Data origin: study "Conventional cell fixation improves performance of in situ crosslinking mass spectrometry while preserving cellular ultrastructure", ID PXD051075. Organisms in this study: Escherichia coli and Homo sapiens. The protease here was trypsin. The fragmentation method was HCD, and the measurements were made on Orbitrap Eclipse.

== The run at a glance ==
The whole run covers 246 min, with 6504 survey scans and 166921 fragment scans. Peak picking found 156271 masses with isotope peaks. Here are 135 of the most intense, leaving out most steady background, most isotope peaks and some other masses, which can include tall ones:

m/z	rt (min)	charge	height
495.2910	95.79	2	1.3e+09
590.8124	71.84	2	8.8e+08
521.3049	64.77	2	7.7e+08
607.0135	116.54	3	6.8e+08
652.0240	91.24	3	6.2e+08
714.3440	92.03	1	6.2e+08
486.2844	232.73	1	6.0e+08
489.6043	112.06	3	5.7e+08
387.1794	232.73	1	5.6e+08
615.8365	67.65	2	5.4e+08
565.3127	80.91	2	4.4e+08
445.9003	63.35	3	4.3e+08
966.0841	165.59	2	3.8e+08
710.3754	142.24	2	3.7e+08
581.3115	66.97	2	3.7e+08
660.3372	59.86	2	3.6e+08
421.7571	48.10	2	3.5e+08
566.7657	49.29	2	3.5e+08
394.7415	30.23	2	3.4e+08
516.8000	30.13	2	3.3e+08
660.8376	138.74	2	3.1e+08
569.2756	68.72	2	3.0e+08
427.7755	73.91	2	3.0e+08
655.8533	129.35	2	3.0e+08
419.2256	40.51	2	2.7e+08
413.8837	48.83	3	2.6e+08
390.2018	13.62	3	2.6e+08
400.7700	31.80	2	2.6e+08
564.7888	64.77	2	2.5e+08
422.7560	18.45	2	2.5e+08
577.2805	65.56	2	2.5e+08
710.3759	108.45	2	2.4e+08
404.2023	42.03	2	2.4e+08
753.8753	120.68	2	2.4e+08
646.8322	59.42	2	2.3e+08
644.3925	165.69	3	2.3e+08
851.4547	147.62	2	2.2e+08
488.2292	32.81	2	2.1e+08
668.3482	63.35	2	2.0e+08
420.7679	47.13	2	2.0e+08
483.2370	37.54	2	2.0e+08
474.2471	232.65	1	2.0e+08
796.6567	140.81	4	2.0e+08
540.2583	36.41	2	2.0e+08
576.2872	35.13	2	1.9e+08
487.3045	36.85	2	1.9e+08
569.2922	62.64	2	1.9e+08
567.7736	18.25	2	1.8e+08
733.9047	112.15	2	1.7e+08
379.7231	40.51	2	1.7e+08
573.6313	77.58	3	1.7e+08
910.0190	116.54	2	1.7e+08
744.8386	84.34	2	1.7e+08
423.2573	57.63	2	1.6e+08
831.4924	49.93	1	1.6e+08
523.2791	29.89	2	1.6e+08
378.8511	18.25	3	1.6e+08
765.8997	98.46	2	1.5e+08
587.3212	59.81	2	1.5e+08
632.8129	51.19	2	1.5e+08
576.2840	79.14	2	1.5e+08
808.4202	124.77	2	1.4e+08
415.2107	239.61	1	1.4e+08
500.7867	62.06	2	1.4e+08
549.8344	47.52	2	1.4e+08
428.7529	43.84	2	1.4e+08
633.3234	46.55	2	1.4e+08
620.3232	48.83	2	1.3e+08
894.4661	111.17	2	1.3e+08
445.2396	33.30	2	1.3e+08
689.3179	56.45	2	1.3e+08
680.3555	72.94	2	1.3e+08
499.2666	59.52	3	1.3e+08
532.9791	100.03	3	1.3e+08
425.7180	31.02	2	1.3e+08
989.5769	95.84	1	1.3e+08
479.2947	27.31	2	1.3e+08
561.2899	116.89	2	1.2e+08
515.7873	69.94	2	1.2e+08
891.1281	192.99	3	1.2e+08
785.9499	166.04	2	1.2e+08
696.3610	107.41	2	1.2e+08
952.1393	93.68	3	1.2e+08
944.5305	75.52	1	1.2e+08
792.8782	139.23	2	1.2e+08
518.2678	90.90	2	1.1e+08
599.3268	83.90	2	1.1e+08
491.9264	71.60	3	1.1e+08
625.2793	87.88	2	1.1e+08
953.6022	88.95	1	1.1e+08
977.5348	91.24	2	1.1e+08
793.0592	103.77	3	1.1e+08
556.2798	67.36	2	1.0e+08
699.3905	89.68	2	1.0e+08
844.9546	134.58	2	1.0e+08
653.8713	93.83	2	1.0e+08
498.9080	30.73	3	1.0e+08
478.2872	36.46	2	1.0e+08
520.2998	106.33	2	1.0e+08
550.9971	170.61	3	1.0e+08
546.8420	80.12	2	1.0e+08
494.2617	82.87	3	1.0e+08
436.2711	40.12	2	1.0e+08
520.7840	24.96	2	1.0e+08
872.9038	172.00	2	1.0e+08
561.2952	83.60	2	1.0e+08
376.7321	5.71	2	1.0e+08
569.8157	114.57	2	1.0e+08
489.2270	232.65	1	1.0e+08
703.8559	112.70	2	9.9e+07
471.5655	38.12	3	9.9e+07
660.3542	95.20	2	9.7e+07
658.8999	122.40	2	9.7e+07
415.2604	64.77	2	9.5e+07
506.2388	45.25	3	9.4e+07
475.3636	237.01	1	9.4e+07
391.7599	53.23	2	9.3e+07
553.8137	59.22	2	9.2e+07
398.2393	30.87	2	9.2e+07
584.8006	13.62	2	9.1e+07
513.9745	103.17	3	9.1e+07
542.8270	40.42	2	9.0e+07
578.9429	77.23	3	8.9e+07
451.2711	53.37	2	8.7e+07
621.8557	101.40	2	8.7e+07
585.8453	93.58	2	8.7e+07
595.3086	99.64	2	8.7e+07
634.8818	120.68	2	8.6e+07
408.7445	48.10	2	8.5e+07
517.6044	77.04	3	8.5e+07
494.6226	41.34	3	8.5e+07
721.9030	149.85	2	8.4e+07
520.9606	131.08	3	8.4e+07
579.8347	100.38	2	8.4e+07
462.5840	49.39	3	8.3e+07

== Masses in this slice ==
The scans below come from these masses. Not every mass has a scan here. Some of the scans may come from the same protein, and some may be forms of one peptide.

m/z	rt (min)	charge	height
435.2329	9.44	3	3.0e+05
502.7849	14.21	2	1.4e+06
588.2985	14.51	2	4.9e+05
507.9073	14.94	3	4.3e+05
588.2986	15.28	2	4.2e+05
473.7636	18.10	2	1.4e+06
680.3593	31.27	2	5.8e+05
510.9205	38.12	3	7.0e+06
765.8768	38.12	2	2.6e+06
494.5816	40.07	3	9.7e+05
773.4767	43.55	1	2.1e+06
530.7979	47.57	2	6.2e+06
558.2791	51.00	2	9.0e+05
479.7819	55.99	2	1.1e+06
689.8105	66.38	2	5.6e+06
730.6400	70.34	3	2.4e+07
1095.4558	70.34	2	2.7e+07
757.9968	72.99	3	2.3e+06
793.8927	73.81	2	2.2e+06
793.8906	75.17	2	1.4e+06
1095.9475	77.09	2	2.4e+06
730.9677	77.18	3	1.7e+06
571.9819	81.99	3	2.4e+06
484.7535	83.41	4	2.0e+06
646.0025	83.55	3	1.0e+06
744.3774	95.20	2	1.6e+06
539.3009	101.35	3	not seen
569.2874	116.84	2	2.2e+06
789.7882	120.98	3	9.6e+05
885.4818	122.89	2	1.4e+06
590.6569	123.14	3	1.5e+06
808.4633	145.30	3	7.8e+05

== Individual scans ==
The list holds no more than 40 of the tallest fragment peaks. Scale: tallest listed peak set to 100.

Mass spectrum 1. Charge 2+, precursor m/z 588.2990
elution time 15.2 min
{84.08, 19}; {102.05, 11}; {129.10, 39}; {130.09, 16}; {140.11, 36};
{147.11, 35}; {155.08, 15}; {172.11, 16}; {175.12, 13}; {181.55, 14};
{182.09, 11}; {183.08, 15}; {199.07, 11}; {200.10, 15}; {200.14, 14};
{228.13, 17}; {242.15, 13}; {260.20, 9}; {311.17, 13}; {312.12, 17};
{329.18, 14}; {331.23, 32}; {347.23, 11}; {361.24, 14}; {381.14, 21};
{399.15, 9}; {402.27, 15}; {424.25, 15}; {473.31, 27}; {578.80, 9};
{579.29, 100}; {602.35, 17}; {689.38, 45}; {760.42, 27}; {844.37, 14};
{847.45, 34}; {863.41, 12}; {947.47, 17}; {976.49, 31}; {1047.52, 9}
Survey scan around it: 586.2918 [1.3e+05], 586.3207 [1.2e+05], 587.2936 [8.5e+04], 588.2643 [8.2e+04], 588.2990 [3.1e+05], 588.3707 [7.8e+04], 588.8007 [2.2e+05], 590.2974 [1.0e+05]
Peak identities: 84.08 -> K-17 immonium, 102.05 -> E immonium, 129.10 -> y1-18, 130.09 -> y1-17, 147.11 -> y1, 172.11 -> a2, 182.09 -> b2-18, 183.08 -> b2-17, 200.10 -> b2, 312.12 -> b3-17, 331.23 -> y2, 399.15 -> b4-17, 402.27 -> y3, 473.31 -> y4, 579.29 -> precursor-18^2, 602.35 -> y5, 689.38 -> y6, 760.42 -> y7, 847.45 -> y8, 976.49 -> y9, 1047.52 -> y10
Candidate peptides:
  QAESASEAAK(prop)K (confidence 90%)

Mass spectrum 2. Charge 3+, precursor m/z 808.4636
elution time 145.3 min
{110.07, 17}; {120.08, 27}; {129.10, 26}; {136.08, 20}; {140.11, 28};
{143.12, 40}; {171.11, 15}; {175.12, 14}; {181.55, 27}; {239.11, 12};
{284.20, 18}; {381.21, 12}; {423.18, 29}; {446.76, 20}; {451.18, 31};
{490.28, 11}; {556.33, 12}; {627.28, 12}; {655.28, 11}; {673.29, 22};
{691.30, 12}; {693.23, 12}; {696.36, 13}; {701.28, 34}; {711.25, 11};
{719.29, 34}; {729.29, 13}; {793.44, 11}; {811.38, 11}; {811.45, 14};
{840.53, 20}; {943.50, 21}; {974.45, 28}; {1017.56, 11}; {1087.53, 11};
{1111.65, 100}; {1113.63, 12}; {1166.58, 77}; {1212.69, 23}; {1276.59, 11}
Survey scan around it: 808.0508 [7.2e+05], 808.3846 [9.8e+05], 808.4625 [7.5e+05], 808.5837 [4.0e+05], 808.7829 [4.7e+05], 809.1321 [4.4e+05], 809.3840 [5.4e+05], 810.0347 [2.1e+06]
Peak identities: 175.12 -> y1, 284.20 -> b2, 446.76 -> b8-18^2, 490.28 -> b9-18^2, 556.33 -> y10^2, 793.44 -> b7-18, 811.45 -> b7, 840.53 -> y7, 1111.65 -> y10, 1212.69 -> y11
Candidate peptides:
  VK(prop)LESPTVSTLTPSSPGK(prop)LLTR (confidence 40%)

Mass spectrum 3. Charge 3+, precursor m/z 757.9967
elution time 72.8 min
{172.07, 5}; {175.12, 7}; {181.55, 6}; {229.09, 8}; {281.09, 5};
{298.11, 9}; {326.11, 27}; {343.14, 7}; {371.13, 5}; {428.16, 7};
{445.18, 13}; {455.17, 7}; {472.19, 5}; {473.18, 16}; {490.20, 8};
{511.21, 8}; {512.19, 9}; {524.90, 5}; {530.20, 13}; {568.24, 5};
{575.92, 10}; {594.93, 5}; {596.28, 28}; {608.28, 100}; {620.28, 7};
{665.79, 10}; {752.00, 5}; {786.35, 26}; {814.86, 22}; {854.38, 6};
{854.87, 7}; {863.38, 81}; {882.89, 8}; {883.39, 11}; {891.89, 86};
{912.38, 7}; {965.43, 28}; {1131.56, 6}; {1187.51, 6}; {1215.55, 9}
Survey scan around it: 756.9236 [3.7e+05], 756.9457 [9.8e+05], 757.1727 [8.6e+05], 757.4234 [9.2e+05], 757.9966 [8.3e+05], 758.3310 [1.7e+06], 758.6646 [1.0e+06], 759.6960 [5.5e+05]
Peak identities: 172.07 -> b3, 175.12 -> y1, 229.09 -> b4, 326.11 -> b5-17, 343.14 -> b5, 472.19 -> b6-18, 473.18 -> b6-17, 490.20 -> b6, 511.21 -> PGPGSN(deam) internal, 530.20 -> b7-17, 596.28 -> y6, 608.28 -> y12^2, 665.79 -> y13^2, 752.00 -> precursor-18^3, 786.35 -> y16^2, 814.86 -> y17^2, 854.38 -> y18-18^2, 854.87 -> y18-17^2, 863.38 -> y18^2, 882.89 -> y19-18^2, 883.39 -> y19-17^2, 891.89 -> y19^2, 912.38 -> y10, 965.43 -> y20^2, 1215.55 -> y12
Candidate peptides:
  GGGGNFGPGPGSN(deam)FRGGSDGYGSGR (confidence 99%)

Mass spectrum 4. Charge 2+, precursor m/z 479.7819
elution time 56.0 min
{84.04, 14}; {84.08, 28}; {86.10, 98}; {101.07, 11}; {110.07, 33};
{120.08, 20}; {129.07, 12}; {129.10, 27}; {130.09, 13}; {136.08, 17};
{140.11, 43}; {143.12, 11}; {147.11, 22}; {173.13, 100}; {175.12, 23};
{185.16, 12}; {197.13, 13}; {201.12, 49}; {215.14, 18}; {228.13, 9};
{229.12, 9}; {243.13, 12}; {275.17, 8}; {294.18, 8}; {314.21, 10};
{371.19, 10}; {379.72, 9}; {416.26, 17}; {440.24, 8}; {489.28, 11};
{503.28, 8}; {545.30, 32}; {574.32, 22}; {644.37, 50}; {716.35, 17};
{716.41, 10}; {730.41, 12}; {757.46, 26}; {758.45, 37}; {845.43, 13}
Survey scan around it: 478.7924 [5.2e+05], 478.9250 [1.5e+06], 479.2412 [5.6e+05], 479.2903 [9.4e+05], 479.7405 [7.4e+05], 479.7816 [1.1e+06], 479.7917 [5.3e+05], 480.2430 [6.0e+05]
Peak identities: 84.04 -> Q-17 immonium, 84.08 -> K-17 immonium, 86.10 -> L/I immonium, 101.07 -> Q immonium, 129.10 -> y1-18, 130.09 -> y1-17, 147.11 -> y1, 173.13 -> a2, 201.12 -> b2, 229.12 -> DL internal, 275.17 -> y2, 371.19 -> K(prop)AD internal, 379.72 -> y6^2, 503.28 -> y4, 574.32 -> y5, 758.45 -> y6
Candidate peptides:
  SLK(prop)ADLQK (confidence 85%)

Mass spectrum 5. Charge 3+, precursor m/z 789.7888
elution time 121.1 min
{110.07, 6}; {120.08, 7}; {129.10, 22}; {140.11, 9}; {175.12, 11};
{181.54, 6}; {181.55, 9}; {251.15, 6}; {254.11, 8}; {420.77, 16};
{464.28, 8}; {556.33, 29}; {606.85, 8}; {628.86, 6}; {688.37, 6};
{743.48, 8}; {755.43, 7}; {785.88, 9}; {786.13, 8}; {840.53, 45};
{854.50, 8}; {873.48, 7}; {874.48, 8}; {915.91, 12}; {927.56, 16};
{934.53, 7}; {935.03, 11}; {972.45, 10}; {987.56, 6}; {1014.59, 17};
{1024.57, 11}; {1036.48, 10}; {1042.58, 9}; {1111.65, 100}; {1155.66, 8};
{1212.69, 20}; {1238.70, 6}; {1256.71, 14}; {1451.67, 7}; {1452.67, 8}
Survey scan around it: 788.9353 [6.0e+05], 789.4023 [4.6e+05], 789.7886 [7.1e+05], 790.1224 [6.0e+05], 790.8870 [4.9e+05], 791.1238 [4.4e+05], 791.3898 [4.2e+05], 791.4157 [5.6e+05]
Peak identities: 175.12 -> y1, 420.77 -> y7^2, 464.28 -> y8^2, 556.33 -> y10^2, 606.85 -> y11^2, 628.86 -> b12^2, 743.48 -> y6, 755.43 -> b7, 840.53 -> y7, 854.50 -> b8, 927.56 -> y8, 1014.59 -> y9, 1024.57 -> b10-18, 1042.58 -> b10, 1111.65 -> y10, 1155.66 -> b11, 1212.69 -> y11, 1238.70 -> b12-18, 1256.71 -> b12
Candidate peptides:
  VKLESPTVSTLTPSSPGK(prop)LLTR (confidence 40%)

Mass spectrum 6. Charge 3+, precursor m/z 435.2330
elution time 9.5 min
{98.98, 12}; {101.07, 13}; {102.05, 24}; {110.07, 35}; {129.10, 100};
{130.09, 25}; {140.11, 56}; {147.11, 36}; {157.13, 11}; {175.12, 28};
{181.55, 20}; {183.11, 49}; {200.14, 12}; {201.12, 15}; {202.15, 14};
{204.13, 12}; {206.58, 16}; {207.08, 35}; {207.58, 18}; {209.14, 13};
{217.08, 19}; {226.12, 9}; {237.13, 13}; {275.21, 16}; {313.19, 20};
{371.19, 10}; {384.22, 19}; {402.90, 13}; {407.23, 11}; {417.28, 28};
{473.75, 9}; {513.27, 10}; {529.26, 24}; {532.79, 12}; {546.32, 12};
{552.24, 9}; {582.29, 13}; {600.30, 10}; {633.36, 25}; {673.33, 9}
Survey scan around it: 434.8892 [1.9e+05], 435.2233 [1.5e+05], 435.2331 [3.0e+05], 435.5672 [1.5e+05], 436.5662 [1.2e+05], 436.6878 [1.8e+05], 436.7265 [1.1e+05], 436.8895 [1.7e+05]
Peak identities: 101.07 -> Q immonium, 102.05 -> E immonium, 129.10 -> y1-18, 130.09 -> y1-17, 147.11 -> y1, 157.13 -> a1, 275.21 -> y2, 313.19 -> b2, 384.22 -> b3, 417.28 -> y4, 513.27 -> b4, 546.32 -> y5, 582.29 -> b5-18, 600.30 -> b5, 633.36 -> y6
Candidate peptides:
  K(prop)QAESASEAAKK (confidence 65%)
  (prop)-KQAESASEAAKK (confidence 25%)
The peaks do not settle the modification site.

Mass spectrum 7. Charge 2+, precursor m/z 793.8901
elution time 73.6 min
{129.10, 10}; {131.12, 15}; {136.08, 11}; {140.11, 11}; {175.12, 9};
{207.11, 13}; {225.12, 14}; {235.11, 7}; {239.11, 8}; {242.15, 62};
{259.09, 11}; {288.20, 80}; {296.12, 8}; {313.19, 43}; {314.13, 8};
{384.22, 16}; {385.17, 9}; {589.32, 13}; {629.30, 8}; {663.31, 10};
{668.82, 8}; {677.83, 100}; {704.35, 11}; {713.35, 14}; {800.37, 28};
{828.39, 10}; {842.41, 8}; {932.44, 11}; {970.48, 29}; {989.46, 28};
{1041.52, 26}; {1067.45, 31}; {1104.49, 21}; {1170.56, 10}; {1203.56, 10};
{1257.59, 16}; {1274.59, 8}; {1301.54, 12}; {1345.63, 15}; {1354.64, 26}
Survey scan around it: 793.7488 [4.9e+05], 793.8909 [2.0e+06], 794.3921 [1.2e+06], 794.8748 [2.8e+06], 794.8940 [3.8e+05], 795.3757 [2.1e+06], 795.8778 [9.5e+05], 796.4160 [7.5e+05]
Peak identities: 225.12 -> b2-17, 242.15 -> b2, 259.09 -> y2-18, 313.19 -> b3, 384.22 -> b4, 589.32 -> y4, 704.35 -> y5, 932.44 -> y7, 989.46 -> y8, 1104.49 -> y9, 1203.56 -> y10, 1274.59 -> y11, 1345.63 -> y12
Candidate peptides:
  LQAAVDGPMDKK(prop)EE (confidence 50%)
  LQAAVDGPMDK(prop)KEE (confidence 40%)
The peaks do not settle the modification site.

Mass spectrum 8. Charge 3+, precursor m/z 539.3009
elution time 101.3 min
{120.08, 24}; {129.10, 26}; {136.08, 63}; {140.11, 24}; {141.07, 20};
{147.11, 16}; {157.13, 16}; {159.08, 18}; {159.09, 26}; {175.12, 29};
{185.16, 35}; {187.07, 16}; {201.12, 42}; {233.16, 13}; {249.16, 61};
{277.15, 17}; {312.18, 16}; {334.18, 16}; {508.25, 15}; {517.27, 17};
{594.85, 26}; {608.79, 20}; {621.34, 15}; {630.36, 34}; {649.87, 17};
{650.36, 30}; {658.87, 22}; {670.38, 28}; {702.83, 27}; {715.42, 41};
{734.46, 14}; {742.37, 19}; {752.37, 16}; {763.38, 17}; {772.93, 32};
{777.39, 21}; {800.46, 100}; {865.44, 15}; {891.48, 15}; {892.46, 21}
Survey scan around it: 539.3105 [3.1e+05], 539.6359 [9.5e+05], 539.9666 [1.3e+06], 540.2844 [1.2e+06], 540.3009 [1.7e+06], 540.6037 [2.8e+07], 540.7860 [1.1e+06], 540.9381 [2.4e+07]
Peak identities: 129.10 -> y1-18, 147.11 -> y1, 159.08 -> a2, 187.07 -> b2, 594.85 -> y10^2, 649.87 -> y11-18^2, 650.36 -> y11-17^2, 658.87 -> y11^2, 715.42 -> y12^2, 763.38 -> y7, 772.93 -> y13^2, 891.48 -> y8
Candidate peptides:
  ADLQK(prop)LKDELASTK (confidence 85%)

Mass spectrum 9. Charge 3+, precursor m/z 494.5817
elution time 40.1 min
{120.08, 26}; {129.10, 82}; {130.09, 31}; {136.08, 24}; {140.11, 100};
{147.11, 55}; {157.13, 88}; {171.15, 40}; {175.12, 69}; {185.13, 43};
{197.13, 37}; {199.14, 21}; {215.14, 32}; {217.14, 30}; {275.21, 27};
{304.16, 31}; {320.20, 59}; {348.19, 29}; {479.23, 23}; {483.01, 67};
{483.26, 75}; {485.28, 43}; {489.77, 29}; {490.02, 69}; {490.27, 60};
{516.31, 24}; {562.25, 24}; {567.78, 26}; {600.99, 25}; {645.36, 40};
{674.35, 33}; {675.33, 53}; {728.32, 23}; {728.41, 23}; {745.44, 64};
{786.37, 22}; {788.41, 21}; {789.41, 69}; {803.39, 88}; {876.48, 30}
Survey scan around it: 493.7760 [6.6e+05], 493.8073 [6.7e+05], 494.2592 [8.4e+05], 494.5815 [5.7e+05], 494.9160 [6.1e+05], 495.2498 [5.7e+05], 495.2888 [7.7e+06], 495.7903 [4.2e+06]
Peak identities: 129.10 -> y1-18, 130.09 -> y1-17, 136.08 -> Y immonium, 147.11 -> y1, 157.13 -> a1, 275.21 -> y2, 320.20 -> a2, 348.19 -> b2, 479.23 -> b3, 567.78 -> y9^2
Candidate peptides:
  K(prop)YMEENDQLKK (confidence 35%)

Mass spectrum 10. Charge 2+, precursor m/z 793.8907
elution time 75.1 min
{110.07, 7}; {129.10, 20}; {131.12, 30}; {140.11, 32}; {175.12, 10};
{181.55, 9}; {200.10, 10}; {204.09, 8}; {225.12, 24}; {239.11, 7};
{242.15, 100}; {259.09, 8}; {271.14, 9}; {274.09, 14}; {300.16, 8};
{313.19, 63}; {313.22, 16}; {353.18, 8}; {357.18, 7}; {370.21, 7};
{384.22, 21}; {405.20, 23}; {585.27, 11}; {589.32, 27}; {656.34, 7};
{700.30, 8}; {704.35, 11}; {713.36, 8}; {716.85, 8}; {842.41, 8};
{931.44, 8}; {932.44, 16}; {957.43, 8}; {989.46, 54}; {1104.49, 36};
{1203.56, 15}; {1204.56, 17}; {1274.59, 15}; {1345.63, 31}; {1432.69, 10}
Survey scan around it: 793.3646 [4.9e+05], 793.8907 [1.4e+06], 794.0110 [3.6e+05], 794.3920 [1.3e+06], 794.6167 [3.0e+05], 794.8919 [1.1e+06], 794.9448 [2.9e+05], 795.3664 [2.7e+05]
Peak identities: 200.10 -> QA internal, 225.12 -> b2-17, 242.15 -> b2, 259.09 -> y2-18, 271.14 -> QAA internal, 300.16 -> DK(prop) internal, 313.19 -> b3, 313.22 -> K(prop)K internal, 357.18 -> AAVD internal, 370.21 -> QAAV internal, 384.22 -> b4, 405.20 -> y3, 589.32 -> y4, 656.34 -> PMDK(prop)K internal, 704.35 -> y5, 932.44 -> y7, 989.46 -> y8, 1104.49 -> y9, 1203.56 -> y10, 1204.56 -> y10+i, 1274.59 -> y11, 1345.63 -> y12
Candidate peptides:
  LQAAVDGPMDK(prop)KEE (confidence 85%)

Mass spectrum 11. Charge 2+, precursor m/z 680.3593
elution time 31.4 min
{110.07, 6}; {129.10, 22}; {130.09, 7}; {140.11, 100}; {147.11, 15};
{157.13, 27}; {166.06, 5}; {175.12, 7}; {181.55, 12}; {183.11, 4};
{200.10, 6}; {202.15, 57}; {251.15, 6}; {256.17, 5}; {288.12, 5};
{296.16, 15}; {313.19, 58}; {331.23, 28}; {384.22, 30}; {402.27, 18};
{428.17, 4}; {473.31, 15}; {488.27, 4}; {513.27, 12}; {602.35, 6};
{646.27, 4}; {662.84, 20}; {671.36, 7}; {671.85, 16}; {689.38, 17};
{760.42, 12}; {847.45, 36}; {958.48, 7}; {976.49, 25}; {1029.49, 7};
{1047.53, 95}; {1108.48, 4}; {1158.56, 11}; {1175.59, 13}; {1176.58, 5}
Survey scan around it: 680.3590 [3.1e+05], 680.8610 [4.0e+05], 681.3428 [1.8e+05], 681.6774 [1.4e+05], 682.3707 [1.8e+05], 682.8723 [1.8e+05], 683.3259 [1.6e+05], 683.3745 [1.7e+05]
Relative to scan 1, this peptide measures about 184.12 Da heavier. The peaks in common include that scan's y3, y4, y5, y6, y7, y8, y9 and y10. Moved by the same mass: that scan's b2 to 384.22 (b3 here).
Peak identities: 129.10 -> y1-18, 130.09 -> y1-17, 147.11 -> y1, 157.13 -> a1, 200.10 -> QA internal, 256.17 -> AK(prop) internal, 288.12 -> AES internal, 296.16 -> b2-17, 313.19 -> b2, 331.23 -> y2, 384.22 -> b3, 402.27 -> y3, 473.31 -> y4, 513.27 -> b4, 602.35 -> y5, 671.36 -> precursor-18^2, 671.85 -> precursor-17^2, 689.38 -> y6, 760.42 -> y7, 847.45 -> y8, 958.48 -> y9-18, 976.49 -> y9, 1047.53 -> y10, 1158.56 -> y11-17, 1175.59 -> y11
Candidate peptides:
  K(prop)QAESASEAAK(prop)K (confidence 90%)

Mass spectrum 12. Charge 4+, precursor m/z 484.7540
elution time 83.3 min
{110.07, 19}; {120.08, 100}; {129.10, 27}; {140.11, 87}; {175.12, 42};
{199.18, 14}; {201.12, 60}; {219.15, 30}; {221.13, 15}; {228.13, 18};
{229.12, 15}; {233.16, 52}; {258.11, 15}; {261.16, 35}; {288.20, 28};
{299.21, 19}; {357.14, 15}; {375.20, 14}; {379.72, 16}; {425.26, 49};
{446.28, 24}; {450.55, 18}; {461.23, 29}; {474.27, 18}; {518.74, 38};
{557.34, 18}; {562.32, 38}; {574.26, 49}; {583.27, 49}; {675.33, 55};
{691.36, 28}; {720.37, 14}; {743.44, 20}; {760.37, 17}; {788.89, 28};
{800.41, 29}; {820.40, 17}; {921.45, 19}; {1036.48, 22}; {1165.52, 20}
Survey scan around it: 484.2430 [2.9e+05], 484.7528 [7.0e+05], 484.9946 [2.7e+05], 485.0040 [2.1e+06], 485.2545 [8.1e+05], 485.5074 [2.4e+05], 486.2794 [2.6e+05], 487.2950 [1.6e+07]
Peak identities: 110.07 -> H immonium, 120.08 -> F immonium, 175.12 -> y1, 228.13 -> GGI internal, 233.16 -> a2, 261.16 -> b2, 288.20 -> y2, 425.26 -> y3, 446.28 -> a5, 450.55 -> y10^3, 461.23 -> y7^2, 474.27 -> b5, 518.74 -> y8^2, 562.32 -> y4, 574.26 -> y9-18^2, 583.27 -> y9^2, 675.33 -> y10^2, 691.36 -> y5, 760.37 -> y12^2, 788.89 -> y13^2, 820.40 -> y6, 921.45 -> y7, 1036.48 -> y8, 1165.52 -> y9
Candidate peptides:
  IFVGGIK(prop)EDTEEHHLR (confidence 45%)
  LFVGGIK(prop)EDTEEHHLR (confidence 45%)
Mass alone cannot separate the I and L versions.

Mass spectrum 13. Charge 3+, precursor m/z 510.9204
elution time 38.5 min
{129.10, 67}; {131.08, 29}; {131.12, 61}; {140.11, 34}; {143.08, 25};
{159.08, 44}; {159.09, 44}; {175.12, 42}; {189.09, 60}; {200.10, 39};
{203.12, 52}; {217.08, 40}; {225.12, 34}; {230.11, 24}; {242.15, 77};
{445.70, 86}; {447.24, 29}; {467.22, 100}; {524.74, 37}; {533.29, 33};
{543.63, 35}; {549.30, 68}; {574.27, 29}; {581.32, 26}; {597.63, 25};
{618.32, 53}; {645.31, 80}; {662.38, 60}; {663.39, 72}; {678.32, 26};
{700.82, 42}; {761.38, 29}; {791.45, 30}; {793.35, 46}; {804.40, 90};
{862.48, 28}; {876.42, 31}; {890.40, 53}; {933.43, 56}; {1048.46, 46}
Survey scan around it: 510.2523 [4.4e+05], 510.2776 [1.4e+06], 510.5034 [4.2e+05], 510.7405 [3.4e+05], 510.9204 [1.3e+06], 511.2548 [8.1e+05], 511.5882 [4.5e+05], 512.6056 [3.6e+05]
Compared with scan 10, the neutral mass is about 56.03 Da lighter. Recurring here: scan 10's b2. Moved by the same mass: that scan's y4 to 533.29, y7 to 876.42, y8 to 933.43, y9 to 1048.46.
Peak identities: 225.12 -> b2-17, 242.15 -> b2, 467.22 -> y8^2, 524.74 -> y9^2, 533.29 -> y4, 574.27 -> y10^2, 645.31 -> y12^2, 700.82 -> y13-17^2, 876.42 -> y7, 933.43 -> y8, 1048.46 -> y9
Candidate peptides:
  LQAAVDGPMDKKEE (confidence 90%)

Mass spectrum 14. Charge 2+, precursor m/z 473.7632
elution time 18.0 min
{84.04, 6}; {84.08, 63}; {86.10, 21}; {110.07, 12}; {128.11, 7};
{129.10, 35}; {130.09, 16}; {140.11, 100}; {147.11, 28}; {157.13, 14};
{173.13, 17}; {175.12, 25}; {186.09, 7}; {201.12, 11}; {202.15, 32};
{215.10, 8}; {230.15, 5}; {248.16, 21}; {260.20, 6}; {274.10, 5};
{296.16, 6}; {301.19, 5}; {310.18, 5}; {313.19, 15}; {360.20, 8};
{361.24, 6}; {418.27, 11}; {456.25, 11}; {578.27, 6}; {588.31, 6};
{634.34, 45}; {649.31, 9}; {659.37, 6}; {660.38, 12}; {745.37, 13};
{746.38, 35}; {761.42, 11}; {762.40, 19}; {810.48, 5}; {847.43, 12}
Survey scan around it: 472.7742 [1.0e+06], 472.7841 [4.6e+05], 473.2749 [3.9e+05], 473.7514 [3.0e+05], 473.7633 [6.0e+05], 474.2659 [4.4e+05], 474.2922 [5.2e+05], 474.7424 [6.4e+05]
Peak identities: 84.04 -> E-18 immonium, 84.08 -> K-17 immonium, 86.10 -> L/I immonium, 129.10 -> y1-18, 130.09 -> y1-17, 147.11 -> y1, 157.13 -> a1, 201.12 -> y4-17^2, 230.15 -> y2-18, 248.16 -> y2, 274.10 -> SEG internal, 296.16 -> b2-17, 313.19 -> b2, 361.24 -> y3, 418.27 -> y4, 634.34 -> y6, 745.37 -> y7-17, 762.40 -> y7
Candidate peptides:
  K(prop)QSEGLTK (confidence 80%)
  (prop)-KQSEGLTK (confidence 10%)
The peaks do not settle the modification site.

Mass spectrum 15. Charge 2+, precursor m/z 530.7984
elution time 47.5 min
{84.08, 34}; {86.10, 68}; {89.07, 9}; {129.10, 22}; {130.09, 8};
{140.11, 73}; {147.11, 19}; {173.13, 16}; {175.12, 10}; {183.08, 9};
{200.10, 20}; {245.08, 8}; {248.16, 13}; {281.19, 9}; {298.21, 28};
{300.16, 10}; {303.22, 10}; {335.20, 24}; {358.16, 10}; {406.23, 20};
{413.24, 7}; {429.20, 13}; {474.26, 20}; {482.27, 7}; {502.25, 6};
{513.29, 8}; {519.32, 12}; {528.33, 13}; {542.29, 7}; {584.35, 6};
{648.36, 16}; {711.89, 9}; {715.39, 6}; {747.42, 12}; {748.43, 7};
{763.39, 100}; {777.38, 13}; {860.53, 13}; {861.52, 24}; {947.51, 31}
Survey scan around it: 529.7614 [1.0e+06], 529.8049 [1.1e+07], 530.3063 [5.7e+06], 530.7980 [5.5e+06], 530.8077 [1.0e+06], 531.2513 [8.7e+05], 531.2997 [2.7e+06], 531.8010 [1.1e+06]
Peak identities: 84.08 -> K-17 immonium, 86.10 -> L/I immonium, 129.10 -> y1-18, 130.09 -> y1-17, 147.11 -> y1, 245.08 -> DE internal, 248.16 -> y2, 281.19 -> b2-17, 298.21 -> b2, 300.16 -> K(prop)D internal, 335.20 -> y3, 358.16 -> DEL internal, 406.23 -> y4, 413.24 -> b3, 429.20 -> K(prop)DE internal, 474.26 -> y8^2, 519.32 -> y5, 542.29 -> b4, 648.36 -> y6, 763.39 -> y7, 947.51 -> y8
Candidate peptides:
  LK(prop)DELASTK (confidence 90%)

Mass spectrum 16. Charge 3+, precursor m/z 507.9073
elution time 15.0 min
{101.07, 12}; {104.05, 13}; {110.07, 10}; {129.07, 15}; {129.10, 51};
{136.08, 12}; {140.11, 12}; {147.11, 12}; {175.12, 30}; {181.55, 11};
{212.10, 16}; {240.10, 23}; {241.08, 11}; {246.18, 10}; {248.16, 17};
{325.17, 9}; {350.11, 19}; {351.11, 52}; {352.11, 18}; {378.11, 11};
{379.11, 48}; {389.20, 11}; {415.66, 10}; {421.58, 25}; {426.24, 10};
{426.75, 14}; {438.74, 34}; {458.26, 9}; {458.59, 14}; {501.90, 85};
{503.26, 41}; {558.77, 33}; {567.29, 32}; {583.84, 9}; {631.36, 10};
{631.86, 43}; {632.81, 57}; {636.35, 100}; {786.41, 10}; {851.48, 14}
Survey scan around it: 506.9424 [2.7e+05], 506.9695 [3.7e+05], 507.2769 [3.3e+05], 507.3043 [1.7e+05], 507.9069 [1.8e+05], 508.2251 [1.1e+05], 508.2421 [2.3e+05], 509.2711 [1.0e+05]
Peak identities: 101.07 -> a1, 104.05 -> M immonium, 175.12 -> y1, 240.10 -> b2-18, 241.08 -> b2-17, 325.17 -> y6^2, 389.20 -> y7^2, 438.74 -> y8^2, 501.90 -> precursor-18^3, 503.26 -> y9^2, 558.77 -> y10-17^2, 567.29 -> y10^2, 632.81 -> y11^2
Candidate peptides:
  QEMQEVQSSRSGR (confidence 99%)

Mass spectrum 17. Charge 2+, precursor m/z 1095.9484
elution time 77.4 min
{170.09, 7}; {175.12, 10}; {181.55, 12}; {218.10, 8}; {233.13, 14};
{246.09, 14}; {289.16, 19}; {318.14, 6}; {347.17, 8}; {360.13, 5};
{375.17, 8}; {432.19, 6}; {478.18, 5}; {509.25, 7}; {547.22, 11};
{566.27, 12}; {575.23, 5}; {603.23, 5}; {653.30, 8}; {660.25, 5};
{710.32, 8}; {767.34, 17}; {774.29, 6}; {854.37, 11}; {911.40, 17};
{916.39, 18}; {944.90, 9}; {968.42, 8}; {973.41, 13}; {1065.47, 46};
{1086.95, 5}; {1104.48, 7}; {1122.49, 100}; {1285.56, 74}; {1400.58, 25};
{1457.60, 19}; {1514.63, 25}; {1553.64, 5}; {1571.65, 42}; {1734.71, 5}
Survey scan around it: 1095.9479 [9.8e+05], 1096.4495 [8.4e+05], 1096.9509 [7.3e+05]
Peak identities: 175.12 -> y1, 218.10 -> a2, 246.09 -> b2, 289.16 -> y3, 318.14 -> GPY internal, 360.13 -> b4, 375.17 -> GGPY internal, 432.19 -> PYGGG internal, 509.25 -> y5, 547.22 -> PYGGGN(deam) internal, 566.27 -> y6, 603.23 -> b6-17, 653.30 -> y7, 660.25 -> b7-17, 710.32 -> y8, 767.34 -> y9, 774.29 -> b9-17, 854.37 -> y10, 911.40 -> y11, 916.39 -> y21^2, 944.90 -> y22^2, 968.42 -> y12, 973.41 -> y23^2, 1065.47 -> y13, 1086.95 -> precursor-18^2, 1104.48 -> y14-18, 1122.49 -> y14, 1285.56 -> y15, 1400.58 -> y16, 1457.60 -> y17, 1514.63 -> y18, 1553.64 -> y19-18, 1571.65 -> y19, 1734.71 -> y20
Candidate peptides:
  NMGGPYGGGN(deam)YGPGGSGGSGGYGGR (confidence 99%)

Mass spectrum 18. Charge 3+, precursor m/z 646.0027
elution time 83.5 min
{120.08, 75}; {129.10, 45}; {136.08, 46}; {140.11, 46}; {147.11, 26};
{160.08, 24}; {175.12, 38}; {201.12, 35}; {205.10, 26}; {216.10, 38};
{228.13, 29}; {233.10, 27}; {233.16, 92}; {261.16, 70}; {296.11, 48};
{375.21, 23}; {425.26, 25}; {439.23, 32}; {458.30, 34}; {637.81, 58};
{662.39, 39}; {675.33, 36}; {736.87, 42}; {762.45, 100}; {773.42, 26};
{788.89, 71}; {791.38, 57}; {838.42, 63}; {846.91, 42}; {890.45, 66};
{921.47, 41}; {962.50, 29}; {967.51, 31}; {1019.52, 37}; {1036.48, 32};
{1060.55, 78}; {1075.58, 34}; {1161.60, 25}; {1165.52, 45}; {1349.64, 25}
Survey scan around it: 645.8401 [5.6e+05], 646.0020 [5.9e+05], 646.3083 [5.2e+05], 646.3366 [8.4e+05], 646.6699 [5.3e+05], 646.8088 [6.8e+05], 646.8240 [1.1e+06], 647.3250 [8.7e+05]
Peak identities: 120.08 -> F immonium, 175.12 -> y1, 228.13 -> GGI internal, 233.16 -> a2, 261.16 -> b2, 425.26 -> y3, 675.33 -> y10^2, 788.89 -> y13^2, 838.42 -> y14^2, 1036.48 -> y8, 1165.52 -> y9, 1349.64 -> y10
Candidate peptides:
  IFVGGIK(prop)EDTEEHHLR (confidence 45%)
  LFVGGIK(prop)EDTEEHHLR (confidence 45%)
Mass alone cannot separate the I and L versions.

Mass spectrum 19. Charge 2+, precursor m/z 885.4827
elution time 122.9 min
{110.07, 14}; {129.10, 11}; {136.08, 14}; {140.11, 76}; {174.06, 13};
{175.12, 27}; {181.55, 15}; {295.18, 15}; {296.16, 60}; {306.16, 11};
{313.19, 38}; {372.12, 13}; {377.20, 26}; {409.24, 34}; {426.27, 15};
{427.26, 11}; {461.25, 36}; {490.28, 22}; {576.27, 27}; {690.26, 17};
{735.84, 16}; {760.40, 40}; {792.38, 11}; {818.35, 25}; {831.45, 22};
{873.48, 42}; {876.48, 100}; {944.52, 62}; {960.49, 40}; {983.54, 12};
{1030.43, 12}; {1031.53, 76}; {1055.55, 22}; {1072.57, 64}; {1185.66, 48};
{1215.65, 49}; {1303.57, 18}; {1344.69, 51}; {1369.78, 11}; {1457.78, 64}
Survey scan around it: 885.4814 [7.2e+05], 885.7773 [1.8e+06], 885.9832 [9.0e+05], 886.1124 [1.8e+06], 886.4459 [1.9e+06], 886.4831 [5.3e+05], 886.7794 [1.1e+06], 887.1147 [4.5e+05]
Peak identities: 175.12 -> y1, 295.18 -> b2-18, 296.16 -> b2-17, 306.16 -> y2, 313.19 -> b2, 377.20 -> y3, 409.24 -> b3-17, 426.27 -> b3, 427.26 -> K(prop)LE internal, 490.28 -> y4, 831.45 -> y7, 876.48 -> precursor-18^2, 960.49 -> y8, 1031.53 -> y9, 1215.65 -> y10, 1344.69 -> y11, 1457.78 -> y12
Candidate peptides:
  QK(prop)LEK(prop)AENQVLAMR (confidence 90%)

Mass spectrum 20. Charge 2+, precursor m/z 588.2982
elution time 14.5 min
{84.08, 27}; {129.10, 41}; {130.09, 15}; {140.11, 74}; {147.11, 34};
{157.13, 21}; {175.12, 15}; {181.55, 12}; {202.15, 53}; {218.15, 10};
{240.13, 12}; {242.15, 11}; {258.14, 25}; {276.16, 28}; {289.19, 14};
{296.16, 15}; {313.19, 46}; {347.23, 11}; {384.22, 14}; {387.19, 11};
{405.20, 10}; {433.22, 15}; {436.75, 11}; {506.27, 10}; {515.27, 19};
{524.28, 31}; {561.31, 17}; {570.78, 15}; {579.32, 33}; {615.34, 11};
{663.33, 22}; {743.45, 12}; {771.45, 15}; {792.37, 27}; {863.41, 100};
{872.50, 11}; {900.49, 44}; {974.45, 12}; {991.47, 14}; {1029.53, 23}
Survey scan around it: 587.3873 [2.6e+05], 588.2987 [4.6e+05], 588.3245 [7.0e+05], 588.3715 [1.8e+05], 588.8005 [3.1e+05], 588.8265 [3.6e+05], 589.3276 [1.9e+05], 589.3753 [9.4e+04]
Relative to scan 11, this peptide measures about 184.12 Da lighter. Recurring here: that scan's b2, b3 and y1. Shifted by that mass: scan 11's y3 to 218.15 (y2 here), y4 to 289.19 (y3 here), y8 to 663.33 (y7 here), y9 to 792.37 (y8 here), y10 to 863.41 (y9 here).
Peak identities: 84.08 -> K-17 immonium, 129.10 -> y1-18, 130.09 -> y1-17, 147.11 -> y1, 157.13 -> a1, 218.15 -> y2, 289.19 -> y3, 296.16 -> b2-17, 313.19 -> b2, 384.22 -> b3, 663.33 -> y7, 792.37 -> y8, 863.41 -> y9, 974.45 -> y10-17, 991.47 -> y10
Candidate peptides:
  K(prop)QAESASEAAK (confidence 90%)

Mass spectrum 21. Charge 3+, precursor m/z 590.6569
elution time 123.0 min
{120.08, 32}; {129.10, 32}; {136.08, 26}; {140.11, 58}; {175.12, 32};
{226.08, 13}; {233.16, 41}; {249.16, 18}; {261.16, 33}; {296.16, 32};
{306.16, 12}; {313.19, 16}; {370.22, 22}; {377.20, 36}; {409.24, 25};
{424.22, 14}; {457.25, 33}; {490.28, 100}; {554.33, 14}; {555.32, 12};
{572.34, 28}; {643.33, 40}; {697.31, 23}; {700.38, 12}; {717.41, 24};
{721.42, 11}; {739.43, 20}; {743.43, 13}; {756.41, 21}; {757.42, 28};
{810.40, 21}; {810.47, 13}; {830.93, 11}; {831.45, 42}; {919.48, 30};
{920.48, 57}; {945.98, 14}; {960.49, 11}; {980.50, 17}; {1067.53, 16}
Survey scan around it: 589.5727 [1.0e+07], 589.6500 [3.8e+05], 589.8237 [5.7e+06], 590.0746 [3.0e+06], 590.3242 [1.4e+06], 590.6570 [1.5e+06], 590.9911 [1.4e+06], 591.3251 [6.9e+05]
The same neutral mass as scan 19, in a different charge state and at about the same time. Shared peaks include that scan's b2, y1, y2, y3, y4, y7 and y8.
Peak identities: 175.12 -> y1, 296.16 -> b2-17, 306.16 -> y2, 313.19 -> b2, 370.22 -> b5^2, 377.20 -> y3, 409.24 -> b3-17, 490.28 -> y4, 555.32 -> b4, 700.38 -> y6-17, 717.41 -> y6, 721.42 -> b5-18, 739.43 -> b5, 810.47 -> b6, 831.45 -> y7, 960.49 -> y8
Candidate peptides:
  QK(prop)LEK(prop)AENQVLAMR (confidence 80%)

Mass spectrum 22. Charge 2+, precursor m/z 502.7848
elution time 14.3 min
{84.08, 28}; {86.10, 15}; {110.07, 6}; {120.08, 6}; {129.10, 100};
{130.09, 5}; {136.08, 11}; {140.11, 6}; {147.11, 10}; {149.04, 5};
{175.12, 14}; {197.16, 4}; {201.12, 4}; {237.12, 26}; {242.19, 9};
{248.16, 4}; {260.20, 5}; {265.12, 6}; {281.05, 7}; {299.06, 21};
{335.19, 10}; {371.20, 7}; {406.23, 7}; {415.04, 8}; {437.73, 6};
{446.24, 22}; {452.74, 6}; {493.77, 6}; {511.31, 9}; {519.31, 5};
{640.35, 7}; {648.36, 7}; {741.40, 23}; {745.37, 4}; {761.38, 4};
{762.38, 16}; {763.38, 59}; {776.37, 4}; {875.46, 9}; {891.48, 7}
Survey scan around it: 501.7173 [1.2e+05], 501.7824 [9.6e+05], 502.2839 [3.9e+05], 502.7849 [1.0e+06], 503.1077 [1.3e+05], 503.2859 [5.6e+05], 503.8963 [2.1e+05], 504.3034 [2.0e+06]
Against scan 15, the neutral mass is about 56.03 Da lighter. Recurring here: scan 15's y1, y2, y3, y4, y5, y6 and y7. Shifted by that mass, divided by the ion's charge: that scan's b2 to 242.19, y8 to 891.48, y8^2 to 446.24.
Peak identities: 84.08 -> K-17 immonium, 86.10 -> L/I immonium, 129.10 -> y1-18, 130.09 -> y1-17, 147.11 -> y1, 242.19 -> b2, 248.16 -> y2, 335.19 -> y3, 406.23 -> y4, 437.73 -> y8-17^2, 446.24 -> y8^2, 519.31 -> y5, 648.36 -> y6, 745.37 -> y7-18, 763.38 -> y7, 891.48 -> y8
Candidate peptides:
  LKDELASTK (confidence 99%)

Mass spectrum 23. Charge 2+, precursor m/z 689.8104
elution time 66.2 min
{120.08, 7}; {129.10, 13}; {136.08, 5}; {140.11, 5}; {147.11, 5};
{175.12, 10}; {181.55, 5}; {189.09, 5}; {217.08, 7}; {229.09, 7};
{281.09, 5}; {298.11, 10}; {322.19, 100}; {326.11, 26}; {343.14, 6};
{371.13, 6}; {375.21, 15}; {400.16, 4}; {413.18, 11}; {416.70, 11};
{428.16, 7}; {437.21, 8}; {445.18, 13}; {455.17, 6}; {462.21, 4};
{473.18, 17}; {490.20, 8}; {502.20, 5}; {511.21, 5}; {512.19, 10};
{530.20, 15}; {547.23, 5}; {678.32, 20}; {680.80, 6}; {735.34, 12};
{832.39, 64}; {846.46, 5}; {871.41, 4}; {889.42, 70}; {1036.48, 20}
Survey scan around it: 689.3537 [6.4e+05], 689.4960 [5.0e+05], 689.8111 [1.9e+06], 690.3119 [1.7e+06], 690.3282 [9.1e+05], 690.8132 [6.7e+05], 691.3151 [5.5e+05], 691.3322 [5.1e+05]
Against scan 3, this peptide measures about 893.36 Da lighter. Recurring here: scan 3's b4, b5, b6 and y1. Shifted by that mass, divided by the ion's charge: scan 3's y12 to 322.19 (y2 here), y18^2 to 416.70 (y8^2 here).
Peak identities: 120.08 -> F immonium, 175.12 -> y1, 229.09 -> b4, 322.19 -> y2, 326.11 -> b5-17, 343.14 -> b5, 416.70 -> y8^2, 437.21 -> y3, 462.21 -> a6, 473.18 -> b6-17, 490.20 -> b6, 511.21 -> PGPGSN(deam) internal, 530.20 -> b7-17, 547.23 -> b7, 678.32 -> y6, 680.80 -> precursor-18^2, 735.34 -> y7, 832.39 -> y8, 871.41 -> y9-18, 889.42 -> y9, 1036.48 -> y10
Candidate peptides:
  GGGGNFGPGPGSN(deam)FR (confidence 99%)

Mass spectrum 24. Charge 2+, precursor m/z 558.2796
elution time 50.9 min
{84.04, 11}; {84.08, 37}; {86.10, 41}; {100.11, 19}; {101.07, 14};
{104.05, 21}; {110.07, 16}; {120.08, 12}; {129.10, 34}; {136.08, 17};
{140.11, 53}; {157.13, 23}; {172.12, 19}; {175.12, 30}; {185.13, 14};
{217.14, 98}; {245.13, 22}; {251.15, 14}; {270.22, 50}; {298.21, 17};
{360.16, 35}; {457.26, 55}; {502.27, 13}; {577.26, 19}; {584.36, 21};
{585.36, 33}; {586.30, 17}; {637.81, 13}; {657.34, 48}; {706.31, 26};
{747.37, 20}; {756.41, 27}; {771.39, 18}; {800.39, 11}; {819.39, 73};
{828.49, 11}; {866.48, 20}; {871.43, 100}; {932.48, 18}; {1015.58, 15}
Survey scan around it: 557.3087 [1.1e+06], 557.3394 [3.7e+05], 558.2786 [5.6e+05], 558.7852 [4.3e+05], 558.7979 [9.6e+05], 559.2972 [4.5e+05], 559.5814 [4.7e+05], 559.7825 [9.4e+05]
Peak identities: 84.04 -> E-18 immonium, 86.10 -> L/I immonium, 101.07 -> Q immonium, 104.05 -> M immonium, 175.12 -> y1, 217.14 -> a2, 245.13 -> b2, 360.16 -> b3, 457.26 -> y4, 586.30 -> y5, 657.34 -> y6, 756.41 -> y7, 871.43 -> y8
Candidate peptides:
  MIDVAEPGQR (confidence 99%)

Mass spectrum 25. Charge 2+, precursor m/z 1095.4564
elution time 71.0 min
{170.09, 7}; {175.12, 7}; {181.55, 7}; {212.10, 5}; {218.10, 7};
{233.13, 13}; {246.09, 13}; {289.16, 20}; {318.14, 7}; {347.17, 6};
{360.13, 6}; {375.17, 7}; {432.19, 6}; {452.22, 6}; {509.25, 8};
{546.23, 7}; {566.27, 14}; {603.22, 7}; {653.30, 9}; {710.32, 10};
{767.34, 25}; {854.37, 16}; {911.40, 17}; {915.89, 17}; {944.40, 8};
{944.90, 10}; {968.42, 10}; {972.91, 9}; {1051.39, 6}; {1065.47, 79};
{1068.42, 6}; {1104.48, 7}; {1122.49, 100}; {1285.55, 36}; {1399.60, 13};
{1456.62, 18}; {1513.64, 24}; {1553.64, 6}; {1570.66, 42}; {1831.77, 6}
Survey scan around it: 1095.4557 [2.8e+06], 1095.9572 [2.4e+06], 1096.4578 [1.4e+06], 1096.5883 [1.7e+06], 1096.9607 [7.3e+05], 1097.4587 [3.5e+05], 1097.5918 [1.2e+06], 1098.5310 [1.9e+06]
Compared with scan 17, the neutral mass is about 0.98 Da lighter. Shared peaks include scan 17's y8, y9, y10, y11, y12, y13, y14 and y15. Shifted by that mass, divided by the ion's charge: scan 17's y16 to 1399.60, y17 to 1456.62, y18 to 1513.64, y19 to 1570.66, y21^2 to 915.89.
Peak identities: 175.12 -> y1, 212.10 -> GGP internal, 218.10 -> a2, 246.09 -> b2, 289.16 -> y3, 318.14 -> GPY internal, 360.13 -> b4, 375.17 -> GGPY internal, 432.19 -> NYGP internal, 452.22 -> y4, 509.25 -> y5, 546.23 -> PYGGGN internal, 566.27 -> y6, 603.22 -> b6-17, 653.30 -> y7, 710.32 -> y8, 767.34 -> y9, 854.37 -> y10, 911.40 -> y11, 915.89 -> y21^2, 944.40 -> y22^2, 944.90 -> y22^2+i, 968.42 -> y12, 972.91 -> y23^2, 1051.39 -> b11-17, 1065.47 -> y13, 1068.42 -> b11, 1104.48 -> y14-18, 1122.49 -> y14, 1285.55 -> y15, 1399.60 -> y16, 1456.62 -> y17, 1513.64 -> y18, 1553.64 -> y19-17, 1570.66 -> y19
Candidate peptides:
  NMGGPYGGGNYGPGGSGGSGGYGGR (confidence 99%)

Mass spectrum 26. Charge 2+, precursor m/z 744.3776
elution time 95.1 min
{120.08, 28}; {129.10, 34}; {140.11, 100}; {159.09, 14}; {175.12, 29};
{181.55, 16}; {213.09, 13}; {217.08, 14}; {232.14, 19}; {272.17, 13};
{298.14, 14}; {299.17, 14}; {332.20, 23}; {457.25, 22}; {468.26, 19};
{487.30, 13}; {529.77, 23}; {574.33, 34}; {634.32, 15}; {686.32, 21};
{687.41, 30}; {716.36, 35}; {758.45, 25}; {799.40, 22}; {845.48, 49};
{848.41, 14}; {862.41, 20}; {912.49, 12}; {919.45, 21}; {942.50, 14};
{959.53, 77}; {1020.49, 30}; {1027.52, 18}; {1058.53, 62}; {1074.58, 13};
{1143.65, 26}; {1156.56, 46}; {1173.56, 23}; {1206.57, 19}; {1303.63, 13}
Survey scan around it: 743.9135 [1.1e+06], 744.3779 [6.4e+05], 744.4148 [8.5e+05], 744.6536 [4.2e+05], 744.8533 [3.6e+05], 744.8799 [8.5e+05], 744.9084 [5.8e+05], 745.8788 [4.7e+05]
Peak identities: 159.09 -> W immonium, 175.12 -> y1, 232.14 -> y2, 468.26 -> b3, 634.32 -> y6, 848.41 -> y8, 919.45 -> y9, 1020.49 -> y10, 1206.57 -> y11, 1303.63 -> y12
Candidate peptides:
  K(prop)PWTAVDTSVDGR (confidence 85%)

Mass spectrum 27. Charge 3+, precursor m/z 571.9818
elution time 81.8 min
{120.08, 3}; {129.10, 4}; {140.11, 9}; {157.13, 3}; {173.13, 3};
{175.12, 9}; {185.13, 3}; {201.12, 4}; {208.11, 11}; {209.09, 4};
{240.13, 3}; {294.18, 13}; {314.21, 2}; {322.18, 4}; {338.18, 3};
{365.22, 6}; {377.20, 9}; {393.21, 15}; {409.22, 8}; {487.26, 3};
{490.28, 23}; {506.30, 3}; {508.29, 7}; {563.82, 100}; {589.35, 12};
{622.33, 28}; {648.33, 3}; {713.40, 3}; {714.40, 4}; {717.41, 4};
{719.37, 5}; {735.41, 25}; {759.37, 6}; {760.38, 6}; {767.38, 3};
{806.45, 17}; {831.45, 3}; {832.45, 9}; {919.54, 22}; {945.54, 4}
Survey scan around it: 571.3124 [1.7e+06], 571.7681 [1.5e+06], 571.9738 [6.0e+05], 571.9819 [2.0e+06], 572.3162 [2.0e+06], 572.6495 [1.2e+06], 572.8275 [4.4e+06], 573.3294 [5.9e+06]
Peak identities: 120.08 -> b2-18^2, 175.12 -> y1, 240.13 -> b2-17, 377.20 -> y3, 490.28 -> y4, 589.35 -> y5, 717.41 -> y6, 831.45 -> y7
Candidate peptides:
  QKLEK(prop)AENQVLAMR (confidence 35%)

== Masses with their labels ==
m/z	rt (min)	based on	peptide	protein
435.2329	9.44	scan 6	K(prop)QAESASEAAKK (site uncertain)	BCAP31
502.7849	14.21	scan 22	LKDELASTK	BCAP31
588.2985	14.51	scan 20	K(prop)QAESASEAAK	BCAP31
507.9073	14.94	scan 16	QEMQEVQSSRSGR	HNRNPA2B1
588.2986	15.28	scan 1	QAESASEAAK(prop)K	BCAP31
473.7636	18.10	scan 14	K(prop)QSEGLTK (site uncertain)	BCAP31
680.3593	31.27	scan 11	K(prop)QAESASEAAK(prop)K	BCAP31
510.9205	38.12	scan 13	LQAAVDGPMDKKEE	BCAP31
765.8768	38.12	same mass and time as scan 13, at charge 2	LQAAVDGPMDKKEE	BCAP31
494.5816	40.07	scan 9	K(prop)YMEENDQLKK (only a guess)	BCAP31, if the peptide is right
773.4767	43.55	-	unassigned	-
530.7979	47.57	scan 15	LK(prop)DELASTK	BCAP31
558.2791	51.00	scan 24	MIDVAEPGQR	PUM1
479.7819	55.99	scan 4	SLK(prop)ADLQK	BCAP31
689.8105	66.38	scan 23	GGGGNFGPGPGSN(deam)FR	HNRNPA2B1
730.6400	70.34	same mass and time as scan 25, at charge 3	NMGGPYGGGNYGPGGSGGSGGYGGR	HNRNPA2B1
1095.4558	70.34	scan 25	NMGGPYGGGNYGPGGSGGSGGYGGR	HNRNPA2B1
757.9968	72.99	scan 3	GGGGNFGPGPGSN(deam)FRGGSDGYGSGR	HNRNPA2B1
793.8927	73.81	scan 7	LQAAVDGPMDKK(prop)EE (site uncertain)	BCAP31
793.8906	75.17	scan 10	LQAAVDGPMDK(prop)KEE	BCAP31
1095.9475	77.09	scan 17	NMGGPYGGGN(deam)YGPGGSGGSGGYGGR	HNRNPA2B1
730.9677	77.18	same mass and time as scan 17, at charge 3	NMGGPYGGGN(deam)YGPGGSGGSGGYGGR	HNRNPA2B1
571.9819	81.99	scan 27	QKLEK(prop)AENQVLAMR (only a guess)	BCAP31, if the peptide is right
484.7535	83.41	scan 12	IFVGGIK(prop)EDTEEHHLR (I or L uncertain)	HNRNPA2B1 (or a close relative)
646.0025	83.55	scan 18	IFVGGIK(prop)EDTEEHHLR (I or L uncertain)	HNRNPA2B1 (or a close relative)
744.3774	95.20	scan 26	K(prop)PWTAVDTSVDGR	IGF2R
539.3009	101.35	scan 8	ADLQK(prop)LKDELASTK	BCAP31
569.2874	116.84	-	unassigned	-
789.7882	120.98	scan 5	VKLESPTVSTLTPSSPGK(prop)LLTR (only a guess)	PYCR2, if the peptide is right
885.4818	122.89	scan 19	QK(prop)LEK(prop)AENQVLAMR	BCAP31
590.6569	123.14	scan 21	QK(prop)LEK(prop)AENQVLAMR (uncertain)	BCAP31, if the peptide is right
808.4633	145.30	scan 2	VK(prop)LESPTVSTLTPSSPGK(prop)LLTR (only a guess)	PYCR2, if the peptide is right

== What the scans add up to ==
- Scans 1, 4, 6, 7, 8, 10, 11, 13, 14, 15, 19, 20 and 22: 9 peptides of B-cell receptor-associated protein 31 (BCAP31, P51572). These scans cover residues 138-149, 183-221 and 233-246 of its 246 residues. Scans 9, 21 and 27 may belong here too.
- Scans 3, 12, 16, 17, 18, 23 and 25: 5 peptides of Heterogeneous nuclear ribonucleoproteins A2/B1 (HNRNPA2B1, P22626). These scans cover residues 114-129, 191-203, 214-238 and 326-350 of its 353 residues. 1 of the peptides could also come from a close relative.